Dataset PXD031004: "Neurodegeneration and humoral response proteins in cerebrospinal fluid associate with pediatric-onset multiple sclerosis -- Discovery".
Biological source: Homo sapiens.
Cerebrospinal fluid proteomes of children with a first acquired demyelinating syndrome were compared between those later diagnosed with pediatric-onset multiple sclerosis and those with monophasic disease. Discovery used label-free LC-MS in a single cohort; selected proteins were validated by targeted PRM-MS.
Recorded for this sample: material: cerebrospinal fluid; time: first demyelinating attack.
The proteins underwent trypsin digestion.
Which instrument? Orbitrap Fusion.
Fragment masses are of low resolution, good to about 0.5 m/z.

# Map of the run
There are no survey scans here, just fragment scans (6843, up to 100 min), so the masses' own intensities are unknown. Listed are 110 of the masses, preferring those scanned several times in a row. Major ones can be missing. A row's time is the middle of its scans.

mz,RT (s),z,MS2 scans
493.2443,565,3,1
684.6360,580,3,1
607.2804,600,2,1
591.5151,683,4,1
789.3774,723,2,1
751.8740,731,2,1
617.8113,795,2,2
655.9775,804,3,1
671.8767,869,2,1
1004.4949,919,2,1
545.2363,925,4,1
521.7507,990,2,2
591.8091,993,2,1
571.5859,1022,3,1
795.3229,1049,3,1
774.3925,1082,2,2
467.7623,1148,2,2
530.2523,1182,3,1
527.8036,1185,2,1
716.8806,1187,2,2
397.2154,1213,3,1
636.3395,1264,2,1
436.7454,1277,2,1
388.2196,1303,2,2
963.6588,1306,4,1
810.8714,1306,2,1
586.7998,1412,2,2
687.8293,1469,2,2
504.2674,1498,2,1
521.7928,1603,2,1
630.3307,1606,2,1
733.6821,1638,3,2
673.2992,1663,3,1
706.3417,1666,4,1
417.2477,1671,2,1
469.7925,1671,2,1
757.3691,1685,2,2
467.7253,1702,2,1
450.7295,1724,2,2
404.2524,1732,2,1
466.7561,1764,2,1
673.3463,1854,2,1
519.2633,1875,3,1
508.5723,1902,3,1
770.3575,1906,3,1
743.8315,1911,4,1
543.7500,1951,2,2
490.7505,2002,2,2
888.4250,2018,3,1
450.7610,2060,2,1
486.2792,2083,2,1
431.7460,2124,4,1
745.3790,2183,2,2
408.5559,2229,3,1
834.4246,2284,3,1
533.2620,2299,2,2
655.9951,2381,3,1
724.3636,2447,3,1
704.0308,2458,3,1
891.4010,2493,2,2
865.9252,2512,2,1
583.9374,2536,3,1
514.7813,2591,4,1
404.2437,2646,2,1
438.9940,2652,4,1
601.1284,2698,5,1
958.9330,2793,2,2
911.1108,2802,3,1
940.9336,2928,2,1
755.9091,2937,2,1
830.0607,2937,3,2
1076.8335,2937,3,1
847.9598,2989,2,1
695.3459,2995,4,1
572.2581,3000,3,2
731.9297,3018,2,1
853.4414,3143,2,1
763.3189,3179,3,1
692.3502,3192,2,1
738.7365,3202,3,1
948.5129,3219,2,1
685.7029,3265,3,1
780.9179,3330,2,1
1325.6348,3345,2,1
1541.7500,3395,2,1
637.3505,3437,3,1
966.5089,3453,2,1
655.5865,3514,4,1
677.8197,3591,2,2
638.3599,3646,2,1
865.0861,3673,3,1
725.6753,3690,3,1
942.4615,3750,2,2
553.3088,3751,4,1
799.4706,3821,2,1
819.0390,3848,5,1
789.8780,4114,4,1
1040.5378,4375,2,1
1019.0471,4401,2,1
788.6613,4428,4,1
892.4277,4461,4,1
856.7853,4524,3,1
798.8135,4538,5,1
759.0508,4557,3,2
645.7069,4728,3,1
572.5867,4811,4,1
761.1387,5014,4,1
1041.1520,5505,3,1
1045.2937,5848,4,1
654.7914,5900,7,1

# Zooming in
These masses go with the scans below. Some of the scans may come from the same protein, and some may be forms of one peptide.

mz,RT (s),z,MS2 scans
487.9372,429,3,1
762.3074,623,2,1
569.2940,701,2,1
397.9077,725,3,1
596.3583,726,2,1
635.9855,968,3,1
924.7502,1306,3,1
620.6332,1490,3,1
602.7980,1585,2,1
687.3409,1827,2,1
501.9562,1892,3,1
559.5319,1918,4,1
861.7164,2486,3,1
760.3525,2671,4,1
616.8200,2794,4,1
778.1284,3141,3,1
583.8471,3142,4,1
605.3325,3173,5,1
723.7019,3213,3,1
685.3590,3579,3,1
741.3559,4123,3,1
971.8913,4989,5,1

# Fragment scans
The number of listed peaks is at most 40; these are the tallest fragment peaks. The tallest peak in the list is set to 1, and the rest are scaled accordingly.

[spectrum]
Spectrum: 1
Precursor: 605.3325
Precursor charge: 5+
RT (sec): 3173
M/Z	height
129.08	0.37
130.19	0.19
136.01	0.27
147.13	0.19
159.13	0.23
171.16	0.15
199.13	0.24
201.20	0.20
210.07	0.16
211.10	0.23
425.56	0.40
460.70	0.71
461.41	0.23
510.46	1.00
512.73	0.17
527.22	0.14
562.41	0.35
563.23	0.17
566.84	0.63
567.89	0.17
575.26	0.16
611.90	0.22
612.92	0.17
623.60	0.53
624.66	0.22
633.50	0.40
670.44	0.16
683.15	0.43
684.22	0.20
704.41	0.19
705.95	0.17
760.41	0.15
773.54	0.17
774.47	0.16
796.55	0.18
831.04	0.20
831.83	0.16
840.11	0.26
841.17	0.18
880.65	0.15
Assigned peaks:
mz,ion
510.46,y10(2+)
460.70,y9(2+)
566.84,y11(2+)
623.60,y12(2+)
683.15,b14(2+)
633.50,b13(2+)
425.56,y8(2+)
562.41,b11(2+)
136.01,imm. Y
840.11,b18(2+)
831.04,b18-H2O(2+)
796.55,b17(2+)
773.54,y16(2+)
880.65,b19-H2O(2+)
Top candidate: AAPPSGRYSHVAAVLGGSVLLVAGGYSGRPR
Estimated confidence: 90%
From: Multiple epidermal growth factor-like domains protein 8 (MEGF8, Q7Z7M0)

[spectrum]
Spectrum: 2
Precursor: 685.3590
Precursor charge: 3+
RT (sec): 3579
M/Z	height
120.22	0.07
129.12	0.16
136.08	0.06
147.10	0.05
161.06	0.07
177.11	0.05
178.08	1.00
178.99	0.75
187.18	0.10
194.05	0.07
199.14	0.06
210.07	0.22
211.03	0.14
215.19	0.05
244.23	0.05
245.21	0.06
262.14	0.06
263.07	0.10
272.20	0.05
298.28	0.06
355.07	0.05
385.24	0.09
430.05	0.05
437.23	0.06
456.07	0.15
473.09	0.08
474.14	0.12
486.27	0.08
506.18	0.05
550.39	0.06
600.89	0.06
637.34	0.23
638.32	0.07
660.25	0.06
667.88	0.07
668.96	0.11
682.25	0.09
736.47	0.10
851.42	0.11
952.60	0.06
Assigned peaks:
mz,ion
637.34,y5
851.42,y7
668.96,y12(2+)
736.47,y6
385.24,b4-H2O
486.27,b5-H2O
161.06,a2
638.32,y5 13C
262.14,a3
136.08,imm. Y
437.23,y3
550.39,y4
952.60,y8
272.20,b3-H2O
Top candidate: STTITLTPSAETDVSLVYR
Estimated confidence: 90%
From: Multiple epidermal growth factor-like domains protein 8 (MEGF8, Q7Z7M0)

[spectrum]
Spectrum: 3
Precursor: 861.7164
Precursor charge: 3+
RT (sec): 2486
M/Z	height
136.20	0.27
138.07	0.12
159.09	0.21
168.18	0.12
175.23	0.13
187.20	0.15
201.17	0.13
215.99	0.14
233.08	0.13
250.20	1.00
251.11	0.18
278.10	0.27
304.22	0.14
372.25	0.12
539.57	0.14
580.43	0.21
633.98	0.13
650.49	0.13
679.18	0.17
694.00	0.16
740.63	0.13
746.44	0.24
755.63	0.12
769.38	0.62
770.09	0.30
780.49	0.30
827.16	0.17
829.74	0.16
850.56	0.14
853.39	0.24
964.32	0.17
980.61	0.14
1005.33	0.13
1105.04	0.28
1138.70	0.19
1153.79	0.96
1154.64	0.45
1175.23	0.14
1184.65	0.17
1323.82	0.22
Assigned peaks:
mz,ion
250.20,a2
1153.79,y20(2+)
769.38,y20(3+)
1105.04,y19(2+)
136.20,imm. Y
278.10,b2
1184.65,y10
964.32,y8
304.22,y2
175.23,y1
1005.33,y17(2+)
Top candidate: NYPSLELDKMAHGYGEESEEER
Estimated confidence: 90%
From: Secretogranin-1 (CHGB, P05060)

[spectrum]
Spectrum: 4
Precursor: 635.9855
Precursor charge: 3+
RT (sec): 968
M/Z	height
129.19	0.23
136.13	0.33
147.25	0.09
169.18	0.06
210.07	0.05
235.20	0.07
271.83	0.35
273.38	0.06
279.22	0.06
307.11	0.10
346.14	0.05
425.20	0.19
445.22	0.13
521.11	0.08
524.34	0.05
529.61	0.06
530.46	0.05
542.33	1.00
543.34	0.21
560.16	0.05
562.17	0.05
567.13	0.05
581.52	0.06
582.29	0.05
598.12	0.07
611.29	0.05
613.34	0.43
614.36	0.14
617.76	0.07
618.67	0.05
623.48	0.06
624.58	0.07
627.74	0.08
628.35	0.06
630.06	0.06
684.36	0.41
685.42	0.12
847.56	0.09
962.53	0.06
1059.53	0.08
Assigned peaks:
mz,ion
542.33,b5
613.34,b6
271.83,b5(2+)
543.34,b5 13C
425.20,b4-H2O
614.36,b6 13C
307.11,b6(2+)
847.56,b8
1059.53,y8
235.20,b2
630.06,p-H2O(3+)
962.53,b9
628.35,y5
524.34,b5-H2O
Top candidate: FSHAVAFSDC[Carbamidomethyl]REKVPR
Estimated confidence: 98%
From: Cation channel sperm-associated auxiliary subunit beta (CATSPERB, Q9H7T0)

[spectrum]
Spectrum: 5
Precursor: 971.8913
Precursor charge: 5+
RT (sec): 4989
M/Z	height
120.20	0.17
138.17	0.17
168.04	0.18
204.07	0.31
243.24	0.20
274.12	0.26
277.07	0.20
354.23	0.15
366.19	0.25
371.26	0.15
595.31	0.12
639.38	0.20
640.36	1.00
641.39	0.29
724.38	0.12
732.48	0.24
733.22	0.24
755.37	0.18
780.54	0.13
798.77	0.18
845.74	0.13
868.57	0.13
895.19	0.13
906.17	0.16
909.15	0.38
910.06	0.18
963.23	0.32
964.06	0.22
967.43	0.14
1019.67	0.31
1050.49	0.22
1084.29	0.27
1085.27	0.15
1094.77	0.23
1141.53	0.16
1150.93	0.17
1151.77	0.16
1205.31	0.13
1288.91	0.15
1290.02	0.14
Assigned peaks:
mz,ion
1019.67,y17(2+)
733.22,b6-NH3
120.20,imm. F
354.23,y5(2+)
Top candidate: FGQEQC[Carbamidomethyl]VQWLHLLSLSVVC[Carbamidomethyl]C[Carbamidomethyl]IFITQPLMVC[Carbamidomethyl]LM[Oxidation]ALGFAWKR
Estimated confidence: 30%
Other contenders: FGQEQC[Carbamidomethyl]VQWLHLLSLSVVC[Carbamidomethyl]C[Carbamidomethyl]IFITQPLM[Oxidation]VC[Carbamidomethyl]LMALGFAWKR [25%]
The fragments leave the site open.
From: Polycystin-1-like protein 1 (PKD1L1, Q8TDX9), if the peptide is right

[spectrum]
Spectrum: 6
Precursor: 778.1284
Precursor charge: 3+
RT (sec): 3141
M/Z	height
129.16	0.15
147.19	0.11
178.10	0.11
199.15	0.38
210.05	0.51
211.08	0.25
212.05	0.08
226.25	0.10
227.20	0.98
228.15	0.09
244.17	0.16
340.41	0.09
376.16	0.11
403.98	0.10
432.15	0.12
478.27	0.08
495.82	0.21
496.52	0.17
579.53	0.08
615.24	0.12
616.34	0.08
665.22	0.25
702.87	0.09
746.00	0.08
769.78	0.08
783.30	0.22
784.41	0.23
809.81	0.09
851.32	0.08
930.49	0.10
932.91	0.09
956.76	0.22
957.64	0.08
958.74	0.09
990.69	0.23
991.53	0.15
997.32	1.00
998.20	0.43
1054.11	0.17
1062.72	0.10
Assigned peaks:
mz,ion
997.32,y19(2+)
227.20,b2
199.15,a2
665.22,y19(3+)
990.69,y9
495.82,y9(2+)
129.16,y1-H2O
991.53,y9 13C
147.19,y1
376.16,y3
340.41,b3
702.87,y20(3+)
Top candidate: LLIPGNYKLTASAPGYLAITKK
Estimated confidence: 60%
From: Carboxypeptidase E (CPE, P16870), if the peptide is right

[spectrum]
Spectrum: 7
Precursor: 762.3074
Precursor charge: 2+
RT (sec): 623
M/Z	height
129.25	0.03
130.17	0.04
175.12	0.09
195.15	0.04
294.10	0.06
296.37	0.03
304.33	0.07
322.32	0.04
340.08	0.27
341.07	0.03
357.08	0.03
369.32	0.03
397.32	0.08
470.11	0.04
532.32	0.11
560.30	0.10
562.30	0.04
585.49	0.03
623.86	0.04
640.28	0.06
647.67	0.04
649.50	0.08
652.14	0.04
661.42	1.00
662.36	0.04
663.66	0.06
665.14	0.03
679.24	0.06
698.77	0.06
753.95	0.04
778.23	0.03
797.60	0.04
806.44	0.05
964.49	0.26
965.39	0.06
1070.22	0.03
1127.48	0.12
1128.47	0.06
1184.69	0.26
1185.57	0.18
Compared with scan 3, this peptide measures about 1059.53 Da lighter. Recurring here: scan 3's y2, y8 and y10.
Assigned peaks:
mz,ion
661.42,y11(2+)
340.08,b3
964.49,y8
1184.69,y10
1185.57,y10 13C
1127.48,y9
532.32,a5
560.30,b5
175.12,y1 or a2
397.32,b4
649.50,y5
304.33,y2
965.39,y8 13C
1128.47,y9 13C
562.30,y4
322.32,b3-H2O
369.32,a4
778.23,y6
Top candidate: MAHGYGEESEEER
Estimated confidence: 99%
From: Secretogranin-1 (CHGB, P05060)

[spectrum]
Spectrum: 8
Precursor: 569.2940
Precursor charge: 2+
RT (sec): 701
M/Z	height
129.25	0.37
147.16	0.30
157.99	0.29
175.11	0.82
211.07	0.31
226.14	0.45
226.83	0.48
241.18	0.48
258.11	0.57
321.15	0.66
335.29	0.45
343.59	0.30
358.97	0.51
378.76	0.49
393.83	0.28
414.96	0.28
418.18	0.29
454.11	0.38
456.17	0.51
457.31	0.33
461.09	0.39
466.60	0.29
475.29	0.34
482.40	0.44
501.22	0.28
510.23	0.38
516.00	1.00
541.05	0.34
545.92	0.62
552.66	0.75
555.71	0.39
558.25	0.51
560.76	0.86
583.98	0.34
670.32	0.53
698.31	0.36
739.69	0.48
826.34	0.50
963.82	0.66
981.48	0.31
Assigned peaks:
mz,ion
175.11,y1
258.11,b2
826.34,b6
241.18,b2-NH3
129.25,a1
475.29,y3
981.48,y7
157.99,y1-NH3
Top candidate: RTIYEYHR
Estimated confidence: 95%
From: Plexin domain-containing protein 2 (PLXDC2, Q6UX71)

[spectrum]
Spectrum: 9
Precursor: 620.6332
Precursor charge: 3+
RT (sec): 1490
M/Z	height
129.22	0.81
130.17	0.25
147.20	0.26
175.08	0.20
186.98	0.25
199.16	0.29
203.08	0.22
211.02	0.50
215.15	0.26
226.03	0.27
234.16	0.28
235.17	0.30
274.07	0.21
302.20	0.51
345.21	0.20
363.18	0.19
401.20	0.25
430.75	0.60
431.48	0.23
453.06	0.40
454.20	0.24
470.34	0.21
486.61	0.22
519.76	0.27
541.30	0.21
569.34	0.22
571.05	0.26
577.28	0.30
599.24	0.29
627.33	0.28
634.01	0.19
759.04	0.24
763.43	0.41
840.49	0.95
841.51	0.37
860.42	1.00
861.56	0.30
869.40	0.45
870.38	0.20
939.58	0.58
Assigned peaks:
mz,ion
860.42,y8
430.75,y8(2+)
869.40,b8-H2O
763.43,y7
577.28,y5
861.56,y8 13C
234.16,y2
226.03,b2-H2O
147.20,y1
870.38,b8-H2O 13C
345.21,y3-H2O
363.18,y3
Top candidate: ENGEEAKELPGETLESK
Estimated confidence: 90%
From: Cell growth regulator with EF hand domain protein 1 (CGREF1, Q99674)

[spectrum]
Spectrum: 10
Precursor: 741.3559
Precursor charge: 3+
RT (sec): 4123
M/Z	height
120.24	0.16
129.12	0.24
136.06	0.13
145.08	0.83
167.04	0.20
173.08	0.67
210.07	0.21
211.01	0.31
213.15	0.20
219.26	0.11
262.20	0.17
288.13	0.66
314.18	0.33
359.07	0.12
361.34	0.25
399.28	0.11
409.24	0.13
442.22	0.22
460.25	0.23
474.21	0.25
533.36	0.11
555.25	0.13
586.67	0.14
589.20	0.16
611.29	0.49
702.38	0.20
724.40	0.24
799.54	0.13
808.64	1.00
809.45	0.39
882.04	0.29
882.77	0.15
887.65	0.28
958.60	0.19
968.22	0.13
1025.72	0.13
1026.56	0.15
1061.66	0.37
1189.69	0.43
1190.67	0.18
Assigned peaks:
mz,ion
808.64,y14(2+)
145.08,a2
173.08,b2
288.13,b3
611.29,y5
1189.69,y10
1061.66,y9
882.04,y15(2+)
887.65,y7
474.21,y4
361.34,y3
724.40,y6
460.25,b5
442.22,b5-H2O
702.38,y12(2+)
958.60,y8
1190.67,y10 13C
262.20,y2
120.24,imm. F
589.20,b6-H2O
799.54,y14-H2O(2+)
136.06,imm. Y
968.22,y17(2+)
1025.72,y18(2+)
Top candidate: TADGDFPDTIQCAYIHLVSR
Estimated confidence: 99%
From: Kallikrein-6 (KLK6, Q92876)

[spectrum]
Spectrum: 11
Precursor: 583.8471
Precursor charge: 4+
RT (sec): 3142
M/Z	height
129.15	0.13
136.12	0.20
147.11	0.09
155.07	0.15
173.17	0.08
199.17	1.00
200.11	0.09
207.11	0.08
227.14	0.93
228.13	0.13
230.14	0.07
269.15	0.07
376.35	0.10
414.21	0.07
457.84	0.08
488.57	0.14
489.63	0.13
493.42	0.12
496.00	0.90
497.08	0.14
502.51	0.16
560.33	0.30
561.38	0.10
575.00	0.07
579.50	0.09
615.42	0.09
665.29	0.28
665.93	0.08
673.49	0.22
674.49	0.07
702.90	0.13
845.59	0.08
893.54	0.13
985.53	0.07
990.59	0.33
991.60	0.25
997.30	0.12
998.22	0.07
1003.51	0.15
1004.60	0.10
Assigned peaks:
mz,ion
199.17,a2
227.14,b2
496.00,y9(2+)
990.59,y9
560.33,y5
665.29,y19(3+)
991.60,y9 13C
673.49,y6
136.12,imm. Y
129.15,y1-H2O
893.54,y8
702.90,y20(3+)
997.30,y19(2+)
561.38,y5 13C
376.35,y3
579.50,p-H2O(4+)
147.11,y1
674.49,y6 13C
575.00,y11(2+)
Top candidate: LLIPGNYKLTASAPGYLAITKK
Estimated confidence: 90%
From: Carboxypeptidase E (CPE, P16870)

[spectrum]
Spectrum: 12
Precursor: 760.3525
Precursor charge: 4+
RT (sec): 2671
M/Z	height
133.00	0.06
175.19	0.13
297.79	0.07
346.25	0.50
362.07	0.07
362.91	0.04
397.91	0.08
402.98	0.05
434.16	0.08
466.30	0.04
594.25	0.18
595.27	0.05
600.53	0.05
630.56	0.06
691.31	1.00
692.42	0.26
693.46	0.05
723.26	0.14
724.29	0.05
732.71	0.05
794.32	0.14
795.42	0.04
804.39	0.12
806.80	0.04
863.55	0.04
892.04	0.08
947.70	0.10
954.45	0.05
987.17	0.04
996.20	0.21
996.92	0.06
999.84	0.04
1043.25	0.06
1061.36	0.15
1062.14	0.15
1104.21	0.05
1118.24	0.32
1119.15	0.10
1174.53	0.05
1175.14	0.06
Assigned peaks:
mz,ion
691.31,y6
346.25,y6(2+)
1118.24,b21(2+)
692.42,y6 13C
996.20,b19(2+)
594.25,y5 or b5
1061.36,b20(2+)
723.26,b6
794.32,b7
175.19,y1
804.39,y7
947.70,y18-NH3(2+)
434.16,y4
397.91,b7(2+)
892.04,y17(2+)
362.07,b6(2+)
1043.25,y20(2+)
724.29,b6 13C
954.45,b8
795.42,b7 13C
466.30,b4
806.80,y15(2+)
863.55,y16(2+)
Top candidate: HQEAQEAC[Carbamidomethyl]SSQGLILHGSGMLLPC[Carbamidomethyl]GSDR
Estimated confidence: 99%
From: Amyloid beta precursor like protein 1 (APLP1, P51693)

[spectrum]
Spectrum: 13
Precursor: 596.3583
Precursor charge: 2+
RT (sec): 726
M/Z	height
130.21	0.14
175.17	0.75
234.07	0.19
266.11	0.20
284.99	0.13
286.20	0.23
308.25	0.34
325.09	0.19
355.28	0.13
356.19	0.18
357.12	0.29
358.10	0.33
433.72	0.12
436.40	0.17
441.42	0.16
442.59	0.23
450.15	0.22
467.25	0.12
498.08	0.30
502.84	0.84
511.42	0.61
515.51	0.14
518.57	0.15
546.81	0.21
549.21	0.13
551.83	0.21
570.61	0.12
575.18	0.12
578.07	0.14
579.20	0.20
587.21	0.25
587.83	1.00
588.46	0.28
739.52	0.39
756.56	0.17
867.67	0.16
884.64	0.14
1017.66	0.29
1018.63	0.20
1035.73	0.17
Assigned peaks:
mz,ion
587.83,p-H2O(2+)
175.17,y1
511.42,y8(2+)
739.52,y6-NH3
308.25,b3
1017.66,b9
546.81,y9(2+)
1018.63,b9 13C
436.40,b4
756.56,y6
884.64,y7
515.51,y4
549.21,b5
Top candidate: VAHQLQALRR
Estimated confidence: 99%
From: Chromogranin-A (CHGA, P10645)

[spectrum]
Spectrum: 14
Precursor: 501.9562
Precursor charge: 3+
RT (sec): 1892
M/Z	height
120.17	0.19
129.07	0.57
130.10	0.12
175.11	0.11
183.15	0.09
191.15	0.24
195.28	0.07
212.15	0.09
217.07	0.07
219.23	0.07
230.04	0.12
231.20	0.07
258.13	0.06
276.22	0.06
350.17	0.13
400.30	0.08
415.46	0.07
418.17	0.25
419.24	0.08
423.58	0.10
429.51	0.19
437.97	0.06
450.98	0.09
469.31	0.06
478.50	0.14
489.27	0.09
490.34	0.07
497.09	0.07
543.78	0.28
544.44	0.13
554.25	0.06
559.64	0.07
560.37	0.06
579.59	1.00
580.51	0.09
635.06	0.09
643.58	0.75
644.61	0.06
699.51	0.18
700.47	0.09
Assigned peaks:
mz,ion
579.59,y10(2+)
643.58,y11(2+)
543.78,y9(2+)
418.17,b4
191.15,a2
429.51,y11(3+)
120.17,imm. F
478.50,y12(3+)
175.11,y1
423.58,b8(2+) or y11-H2O(3+)
450.98,y8(2+)
419.24,b4 13C
400.30,b4-H2O
415.46,y7(2+)
219.23,b2
Top candidate: AFKAWAVARLSQR
Estimated confidence: 99%
From: Albumin (ALB, P02768)

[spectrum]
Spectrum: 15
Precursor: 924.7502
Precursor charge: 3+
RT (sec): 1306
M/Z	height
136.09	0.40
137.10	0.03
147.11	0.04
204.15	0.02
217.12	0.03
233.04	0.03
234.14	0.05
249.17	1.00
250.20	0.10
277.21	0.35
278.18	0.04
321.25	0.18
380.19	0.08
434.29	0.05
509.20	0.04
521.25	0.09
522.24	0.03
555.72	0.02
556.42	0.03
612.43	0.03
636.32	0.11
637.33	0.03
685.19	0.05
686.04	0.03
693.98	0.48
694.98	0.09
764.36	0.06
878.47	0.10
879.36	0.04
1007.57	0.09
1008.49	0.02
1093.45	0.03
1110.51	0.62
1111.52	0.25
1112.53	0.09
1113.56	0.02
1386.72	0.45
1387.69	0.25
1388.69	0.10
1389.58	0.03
Assigned peaks: none made
Top candidate: no confident match

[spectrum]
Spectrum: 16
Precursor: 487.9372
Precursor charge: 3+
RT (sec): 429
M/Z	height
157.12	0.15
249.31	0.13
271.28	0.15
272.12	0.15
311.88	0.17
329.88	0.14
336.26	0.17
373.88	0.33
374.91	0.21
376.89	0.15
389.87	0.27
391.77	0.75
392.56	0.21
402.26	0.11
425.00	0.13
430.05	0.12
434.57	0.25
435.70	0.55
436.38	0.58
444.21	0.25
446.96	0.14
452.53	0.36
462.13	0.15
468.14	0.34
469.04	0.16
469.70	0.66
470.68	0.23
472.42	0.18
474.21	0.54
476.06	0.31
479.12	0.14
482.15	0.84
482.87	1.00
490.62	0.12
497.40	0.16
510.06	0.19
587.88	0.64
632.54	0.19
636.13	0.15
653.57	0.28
Assigned peaks:
mz,ion
482.15,p-H2O(3+)
587.88,y11(2+)
653.57,y5
444.21,b3
510.06,y10(2+)
497.40,y4
271.28,b4(2+) or b2-NH3
157.12,y1-H2O
376.89,b7(2+)
249.31,y4(2+)
Top candidate: MRRPPGGGRPQPR
Estimated confidence: 99%
From: Neural proliferation differentiation and control protein 1 (NPDC1, Q9NQX5)

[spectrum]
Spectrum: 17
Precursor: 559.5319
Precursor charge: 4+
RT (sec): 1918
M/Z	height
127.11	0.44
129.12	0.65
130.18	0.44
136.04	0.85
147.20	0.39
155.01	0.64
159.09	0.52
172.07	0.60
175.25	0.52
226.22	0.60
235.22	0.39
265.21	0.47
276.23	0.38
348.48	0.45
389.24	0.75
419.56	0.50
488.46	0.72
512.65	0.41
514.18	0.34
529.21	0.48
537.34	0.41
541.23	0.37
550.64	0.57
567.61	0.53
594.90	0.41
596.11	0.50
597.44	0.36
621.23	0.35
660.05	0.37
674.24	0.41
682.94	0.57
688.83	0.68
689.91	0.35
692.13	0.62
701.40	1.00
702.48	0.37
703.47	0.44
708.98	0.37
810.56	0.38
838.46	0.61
Assigned peaks: none made
Top candidate: not identified

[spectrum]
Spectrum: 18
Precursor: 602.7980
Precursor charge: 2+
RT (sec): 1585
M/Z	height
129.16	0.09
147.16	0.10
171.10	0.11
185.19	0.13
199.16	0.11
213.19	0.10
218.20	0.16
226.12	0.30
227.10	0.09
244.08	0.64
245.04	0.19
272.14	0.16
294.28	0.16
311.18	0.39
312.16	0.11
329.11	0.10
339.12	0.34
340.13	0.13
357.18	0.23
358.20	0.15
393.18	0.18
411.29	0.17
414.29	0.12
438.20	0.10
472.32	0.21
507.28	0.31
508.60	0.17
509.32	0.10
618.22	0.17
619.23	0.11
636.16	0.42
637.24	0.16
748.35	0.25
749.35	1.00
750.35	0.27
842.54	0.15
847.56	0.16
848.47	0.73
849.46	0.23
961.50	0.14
Assigned peaks:
mz,ion
749.35,y6
848.47,y7
244.08,b2
636.16,y5
339.12,b3-H2O
507.28,y4
226.12,b2-H2O
750.35,y6 13C
849.46,y7 13C
357.18,b3
618.22,y5-H2O
637.24,y5 13C
218.20,y2
961.50,y8
147.16,y1
438.20,b4-H2O
329.11,a3 or y3-H2O
129.16,y1-H2O
Top candidate: ENIVIQ[Deamidated]C[Carbamidomethyl]EAK
Estimated confidence: 99%
From: Neuronal cell adhesion molecule (NRCAM, Q92823)

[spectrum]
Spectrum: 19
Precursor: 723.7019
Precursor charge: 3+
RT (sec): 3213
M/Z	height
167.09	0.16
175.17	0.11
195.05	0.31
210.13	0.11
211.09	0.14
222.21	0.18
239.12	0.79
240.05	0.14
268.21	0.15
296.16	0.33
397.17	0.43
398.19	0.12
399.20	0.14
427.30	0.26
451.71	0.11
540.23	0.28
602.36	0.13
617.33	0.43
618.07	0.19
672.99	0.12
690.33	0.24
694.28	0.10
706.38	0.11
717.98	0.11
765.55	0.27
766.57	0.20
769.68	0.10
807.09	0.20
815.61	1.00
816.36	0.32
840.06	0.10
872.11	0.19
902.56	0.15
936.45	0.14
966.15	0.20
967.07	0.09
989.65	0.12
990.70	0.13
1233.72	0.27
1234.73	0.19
Assigned peaks:
mz,ion
815.61,y14(2+)
239.12,b2
617.33,y10(2+)
296.16,b3
195.05,y3(2+)
540.23,b5
765.55,y6
1233.72,y10
427.30,b4
690.33,y18(3+)
966.15,y17(2+)
872.11,y15(2+)
1234.73,y10 13C
902.56,y7
268.21,a3
936.45,b9
211.09,a2
399.20,a4
602.36,y5
672.99,y11-H2O(2+)
989.65,y8
451.71,y7(2+)
175.17,y1
717.98,p-H2O(3+)
694.28,b7
Top candidate: THGMLPGLEPFSHYTLNVR
Estimated confidence: 99%
From: Neuronal cell adhesion molecule (NRCAM, Q92823)

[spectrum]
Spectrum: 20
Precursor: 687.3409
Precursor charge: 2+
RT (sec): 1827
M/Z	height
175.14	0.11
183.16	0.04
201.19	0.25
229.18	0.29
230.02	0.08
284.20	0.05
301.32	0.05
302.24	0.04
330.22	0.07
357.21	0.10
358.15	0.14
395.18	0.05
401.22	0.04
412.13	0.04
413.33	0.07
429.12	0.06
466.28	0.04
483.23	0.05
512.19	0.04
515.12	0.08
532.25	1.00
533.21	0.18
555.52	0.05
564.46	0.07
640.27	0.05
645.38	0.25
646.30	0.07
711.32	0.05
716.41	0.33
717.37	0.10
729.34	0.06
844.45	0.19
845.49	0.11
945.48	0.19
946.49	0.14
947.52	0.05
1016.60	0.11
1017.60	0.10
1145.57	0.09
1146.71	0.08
Assigned peaks:
mz,ion
532.25,y4
716.41,y6
229.18,b2
201.19,a2
645.38,y5
945.48,y8
844.45,y7
533.21,y4 13C
358.15,b3
946.49,y8 13C
845.49,y7 13C
1016.60,y9
175.14,y1
717.37,y6 13C
1145.57,y10
1146.71,y10 13C
330.22,a3
646.30,y5 13C
564.46,y10-H2O(2+)
729.34,b7
429.12,b4
711.32,b7-H2O
640.27,b6-H2O
401.22,a4
412.13,b4-NH3
512.19,b5-H2O
Top candidate: VEQ[Deamidated]ATQAIPMER
Estimated confidence: 95%
From: Amyloid beta precursor like protein 1 (APLP1, P51693)

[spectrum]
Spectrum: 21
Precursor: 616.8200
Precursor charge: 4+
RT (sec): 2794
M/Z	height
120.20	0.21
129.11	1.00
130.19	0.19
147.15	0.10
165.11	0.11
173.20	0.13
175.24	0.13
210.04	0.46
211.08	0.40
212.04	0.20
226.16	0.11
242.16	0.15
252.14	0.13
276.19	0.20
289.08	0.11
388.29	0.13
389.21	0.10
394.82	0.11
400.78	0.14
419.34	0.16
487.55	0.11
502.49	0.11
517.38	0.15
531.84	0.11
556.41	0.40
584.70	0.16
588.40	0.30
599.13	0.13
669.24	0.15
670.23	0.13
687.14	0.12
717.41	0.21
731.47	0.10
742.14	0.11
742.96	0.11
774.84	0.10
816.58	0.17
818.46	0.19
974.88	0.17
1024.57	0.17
Assigned peaks:
mz,ion
129.11,y1-H2O
210.04,y4(2+)
556.41,y5
120.20,imm. F
717.41,b12(2+)
974.88,y17(2+)
816.58,y7
419.34,y4
242.16,b2
669.24,y6
517.38,b4
502.49,b8(2+)
147.15,y1
774.84,b13(2+)
731.47,y13(2+)
Top candidate: LKFQGWDKTSLENTFIHNTGK
Estimated confidence: 99%
From: Receptor-type tyrosine-protein phosphatase zeta (PTPRZ1, P23471)

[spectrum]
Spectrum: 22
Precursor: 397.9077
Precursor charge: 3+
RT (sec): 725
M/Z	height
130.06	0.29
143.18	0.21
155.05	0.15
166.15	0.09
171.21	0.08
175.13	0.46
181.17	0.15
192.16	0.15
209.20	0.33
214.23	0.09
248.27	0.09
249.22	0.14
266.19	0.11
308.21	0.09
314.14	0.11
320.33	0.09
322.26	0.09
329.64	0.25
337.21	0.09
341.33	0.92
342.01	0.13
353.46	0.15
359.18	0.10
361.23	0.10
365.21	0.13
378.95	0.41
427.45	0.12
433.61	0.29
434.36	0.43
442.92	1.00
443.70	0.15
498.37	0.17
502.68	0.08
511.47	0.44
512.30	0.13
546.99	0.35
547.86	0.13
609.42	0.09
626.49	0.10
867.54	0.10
Same neutral mass as scan 13, in a different charge state and at about the same time. The peaks in common include scan 13's b3, y1, y8(2+) and y9(2+).
Assigned peaks:
mz,ion
442.92,y7(2+)
341.33,y8(3+)
175.13,y1
511.47,y8(2+)
378.95,y6(2+)
546.99,y9(2+)
143.18,a2
498.37,y4-NH3
365.21,y9(3+)
266.19,b5-H2O(2+)
322.26,y5(2+)
166.15,y2(2+)
308.21,b3
171.21,b2
Top candidate: VAHQLQALRR
Estimated confidence: 99%
From: Chromogranin-A (CHGA, P10645)

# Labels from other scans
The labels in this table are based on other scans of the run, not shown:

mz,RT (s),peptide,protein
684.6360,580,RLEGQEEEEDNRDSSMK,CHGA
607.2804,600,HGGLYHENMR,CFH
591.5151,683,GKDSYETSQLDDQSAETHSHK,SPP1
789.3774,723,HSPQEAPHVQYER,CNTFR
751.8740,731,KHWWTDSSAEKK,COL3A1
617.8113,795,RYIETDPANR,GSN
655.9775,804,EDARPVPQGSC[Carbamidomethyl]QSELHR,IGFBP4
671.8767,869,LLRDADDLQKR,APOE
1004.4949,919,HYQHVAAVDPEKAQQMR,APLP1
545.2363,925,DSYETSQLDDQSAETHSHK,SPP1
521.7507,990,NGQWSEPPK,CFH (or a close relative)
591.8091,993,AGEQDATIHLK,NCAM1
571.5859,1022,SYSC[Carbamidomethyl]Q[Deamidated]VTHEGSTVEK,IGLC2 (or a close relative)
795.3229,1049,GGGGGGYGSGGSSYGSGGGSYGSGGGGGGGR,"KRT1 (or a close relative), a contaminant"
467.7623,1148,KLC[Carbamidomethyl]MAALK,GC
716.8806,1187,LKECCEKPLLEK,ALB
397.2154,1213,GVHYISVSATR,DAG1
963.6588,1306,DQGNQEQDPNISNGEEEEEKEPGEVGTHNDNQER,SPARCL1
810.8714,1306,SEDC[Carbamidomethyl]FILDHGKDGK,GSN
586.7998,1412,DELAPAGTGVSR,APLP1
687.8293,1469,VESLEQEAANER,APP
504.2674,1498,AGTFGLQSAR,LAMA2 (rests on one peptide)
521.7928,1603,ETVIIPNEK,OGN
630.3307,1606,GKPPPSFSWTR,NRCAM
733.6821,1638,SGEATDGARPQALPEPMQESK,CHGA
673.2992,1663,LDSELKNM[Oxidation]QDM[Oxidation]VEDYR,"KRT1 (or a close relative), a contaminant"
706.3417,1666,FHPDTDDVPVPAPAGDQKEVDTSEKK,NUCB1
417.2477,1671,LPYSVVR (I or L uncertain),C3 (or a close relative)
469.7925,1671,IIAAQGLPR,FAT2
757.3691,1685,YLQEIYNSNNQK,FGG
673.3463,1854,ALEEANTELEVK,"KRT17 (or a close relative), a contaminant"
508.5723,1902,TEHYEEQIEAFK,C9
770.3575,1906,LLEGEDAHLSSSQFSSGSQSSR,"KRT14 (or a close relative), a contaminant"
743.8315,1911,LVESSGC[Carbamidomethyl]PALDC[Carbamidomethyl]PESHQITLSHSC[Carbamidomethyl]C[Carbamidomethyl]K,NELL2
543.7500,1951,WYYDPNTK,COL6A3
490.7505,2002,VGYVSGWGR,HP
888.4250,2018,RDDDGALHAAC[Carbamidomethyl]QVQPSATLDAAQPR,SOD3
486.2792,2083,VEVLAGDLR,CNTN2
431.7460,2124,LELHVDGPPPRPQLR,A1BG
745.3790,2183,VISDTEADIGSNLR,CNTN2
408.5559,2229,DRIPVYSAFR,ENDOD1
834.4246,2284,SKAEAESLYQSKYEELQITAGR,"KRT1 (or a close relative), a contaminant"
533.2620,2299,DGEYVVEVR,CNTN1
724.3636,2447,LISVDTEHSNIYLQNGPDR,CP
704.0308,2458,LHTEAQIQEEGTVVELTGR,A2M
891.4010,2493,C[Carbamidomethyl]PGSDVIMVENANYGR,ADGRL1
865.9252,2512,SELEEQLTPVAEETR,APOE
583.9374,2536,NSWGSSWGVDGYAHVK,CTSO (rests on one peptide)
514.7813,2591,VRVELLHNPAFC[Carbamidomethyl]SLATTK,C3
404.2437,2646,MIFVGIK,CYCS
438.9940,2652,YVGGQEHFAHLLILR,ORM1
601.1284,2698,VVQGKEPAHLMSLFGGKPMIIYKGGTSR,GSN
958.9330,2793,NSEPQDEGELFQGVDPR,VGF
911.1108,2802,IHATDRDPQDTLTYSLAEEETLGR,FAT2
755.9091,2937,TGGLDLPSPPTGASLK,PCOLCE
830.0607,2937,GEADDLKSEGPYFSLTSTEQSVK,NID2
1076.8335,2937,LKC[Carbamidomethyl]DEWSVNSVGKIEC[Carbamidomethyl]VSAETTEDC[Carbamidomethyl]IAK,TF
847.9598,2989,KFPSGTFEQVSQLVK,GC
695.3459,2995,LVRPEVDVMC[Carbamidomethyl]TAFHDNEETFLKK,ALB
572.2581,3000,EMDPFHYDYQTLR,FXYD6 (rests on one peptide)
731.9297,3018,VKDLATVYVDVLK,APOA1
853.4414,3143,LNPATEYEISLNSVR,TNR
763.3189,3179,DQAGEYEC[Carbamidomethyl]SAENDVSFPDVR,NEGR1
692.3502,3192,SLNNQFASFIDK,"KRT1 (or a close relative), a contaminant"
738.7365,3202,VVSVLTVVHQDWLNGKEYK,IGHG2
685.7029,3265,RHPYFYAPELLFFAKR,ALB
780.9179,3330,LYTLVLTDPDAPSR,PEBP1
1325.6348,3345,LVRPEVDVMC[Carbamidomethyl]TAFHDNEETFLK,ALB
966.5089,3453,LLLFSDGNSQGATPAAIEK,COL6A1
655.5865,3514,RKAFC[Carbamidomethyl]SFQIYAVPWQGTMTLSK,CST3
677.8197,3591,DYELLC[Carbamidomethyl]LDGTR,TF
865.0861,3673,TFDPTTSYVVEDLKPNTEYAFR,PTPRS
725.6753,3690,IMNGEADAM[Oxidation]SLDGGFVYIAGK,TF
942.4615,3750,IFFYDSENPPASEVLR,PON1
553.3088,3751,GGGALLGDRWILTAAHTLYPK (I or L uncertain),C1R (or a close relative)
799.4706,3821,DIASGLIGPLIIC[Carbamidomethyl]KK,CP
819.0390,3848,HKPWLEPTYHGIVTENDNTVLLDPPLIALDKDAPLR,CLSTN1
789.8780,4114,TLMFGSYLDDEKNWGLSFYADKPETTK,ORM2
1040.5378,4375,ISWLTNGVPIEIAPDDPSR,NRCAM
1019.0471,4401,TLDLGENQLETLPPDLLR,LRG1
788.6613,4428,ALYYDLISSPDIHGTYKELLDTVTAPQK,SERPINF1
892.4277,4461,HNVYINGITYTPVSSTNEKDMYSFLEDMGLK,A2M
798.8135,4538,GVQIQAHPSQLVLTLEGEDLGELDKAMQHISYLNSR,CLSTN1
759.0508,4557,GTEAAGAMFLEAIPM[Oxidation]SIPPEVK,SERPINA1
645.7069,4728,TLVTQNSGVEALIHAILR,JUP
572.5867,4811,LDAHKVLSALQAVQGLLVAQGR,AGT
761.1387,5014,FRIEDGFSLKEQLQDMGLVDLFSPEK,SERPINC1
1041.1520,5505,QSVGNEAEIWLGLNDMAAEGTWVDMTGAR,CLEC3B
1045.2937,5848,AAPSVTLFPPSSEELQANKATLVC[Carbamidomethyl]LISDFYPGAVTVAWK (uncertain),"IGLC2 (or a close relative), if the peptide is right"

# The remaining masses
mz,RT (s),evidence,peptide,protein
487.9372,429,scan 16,MRRPPGGGRPQPR,NPDC1
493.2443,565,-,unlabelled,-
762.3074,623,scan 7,MAHGYGEESEEER,CHGB
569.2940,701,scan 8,RTIYEYHR,PLXDC2
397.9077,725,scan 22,VAHQLQALRR,CHGA
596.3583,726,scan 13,VAHQLQALRR,CHGA
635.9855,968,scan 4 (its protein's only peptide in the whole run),FSHAVAFSDC[Carbamidomethyl]REKVPR,CATSPERB (rests on one peptide)
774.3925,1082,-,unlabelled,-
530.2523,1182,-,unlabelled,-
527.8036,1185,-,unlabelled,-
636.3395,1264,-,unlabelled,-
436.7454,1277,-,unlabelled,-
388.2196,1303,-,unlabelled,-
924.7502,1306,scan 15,unlabelled,-
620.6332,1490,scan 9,ENGEEAKELPGETLESK,CGREF1
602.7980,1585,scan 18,ENIVIQ[Deamidated]C[Carbamidomethyl]EAK,NRCAM
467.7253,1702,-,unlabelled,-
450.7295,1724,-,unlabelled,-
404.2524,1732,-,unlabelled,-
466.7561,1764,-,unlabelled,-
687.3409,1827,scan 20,VEQ[Deamidated]ATQAIPMER,APLP1
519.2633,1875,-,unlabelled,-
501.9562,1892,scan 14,AFKAWAVARLSQR,ALB
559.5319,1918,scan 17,unlabelled,-
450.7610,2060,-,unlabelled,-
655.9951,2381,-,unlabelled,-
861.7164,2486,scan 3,NYPSLELDKMAHGYGEESEEER,CHGB
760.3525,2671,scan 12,HQEAQEAC[Carbamidomethyl]SSQGLILHGSGMLLPC[Carbamidomethyl]GSDR,APLP1
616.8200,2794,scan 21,LKFQGWDKTSLENTFIHNTGK,PTPRZ1
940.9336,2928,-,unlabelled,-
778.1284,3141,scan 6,LLIPGNYKLTASAPGYLAITKK (uncertain),"CPE, if the peptide is right"
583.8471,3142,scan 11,LLIPGNYKLTASAPGYLAITKK,CPE
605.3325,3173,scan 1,AAPPSGRYSHVAAVLGGSVLLVAGGYSGRPR,MEGF8
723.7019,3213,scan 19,THGMLPGLEPFSHYTLNVR,NRCAM
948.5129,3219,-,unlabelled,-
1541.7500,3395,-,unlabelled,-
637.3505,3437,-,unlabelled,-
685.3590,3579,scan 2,STTITLTPSAETDVSLVYR,MEGF8
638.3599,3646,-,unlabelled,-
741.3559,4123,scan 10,TADGDFPDTIQCAYIHLVSR,KLK6
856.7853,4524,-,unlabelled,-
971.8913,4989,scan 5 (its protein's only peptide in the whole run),FGQEQC[Carbamidomethyl]VQWLHLLSLSVVC[Carbamidomethyl]C[Carbamidomethyl]IFITQPLMVC[Carbamidomethyl]LM[Oxidation]ALGFAWKR (only a guess),"PKD1L1, if the peptide is right (rests on one peptide)"
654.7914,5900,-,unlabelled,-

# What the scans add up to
- Scans 1 and 2: 2 peptides of Multiple epidermal growth factor-like domains protein 8 (MEGF8, Q7Z7M0). These scans cover residues 507-537 and 705-723 of its 2845 residues.
- Scans 3 and 7: 2 peptides of Secretogranin-1 (CHGB, P05060). These scans cover residues 388-409 of its 677 residues.
- Scans 12 and 20: 2 peptides of Amyloid beta precursor like protein 1 (APLP1, P51693). These scans cover residues 107-118 and 174-201 of its 650 residues.
- Scans 18 and 19: 2 peptides of Neuronal cell adhesion molecule (NRCAM, Q92823). These scans cover residues 62-71 and 911-929 of its 1304 residues.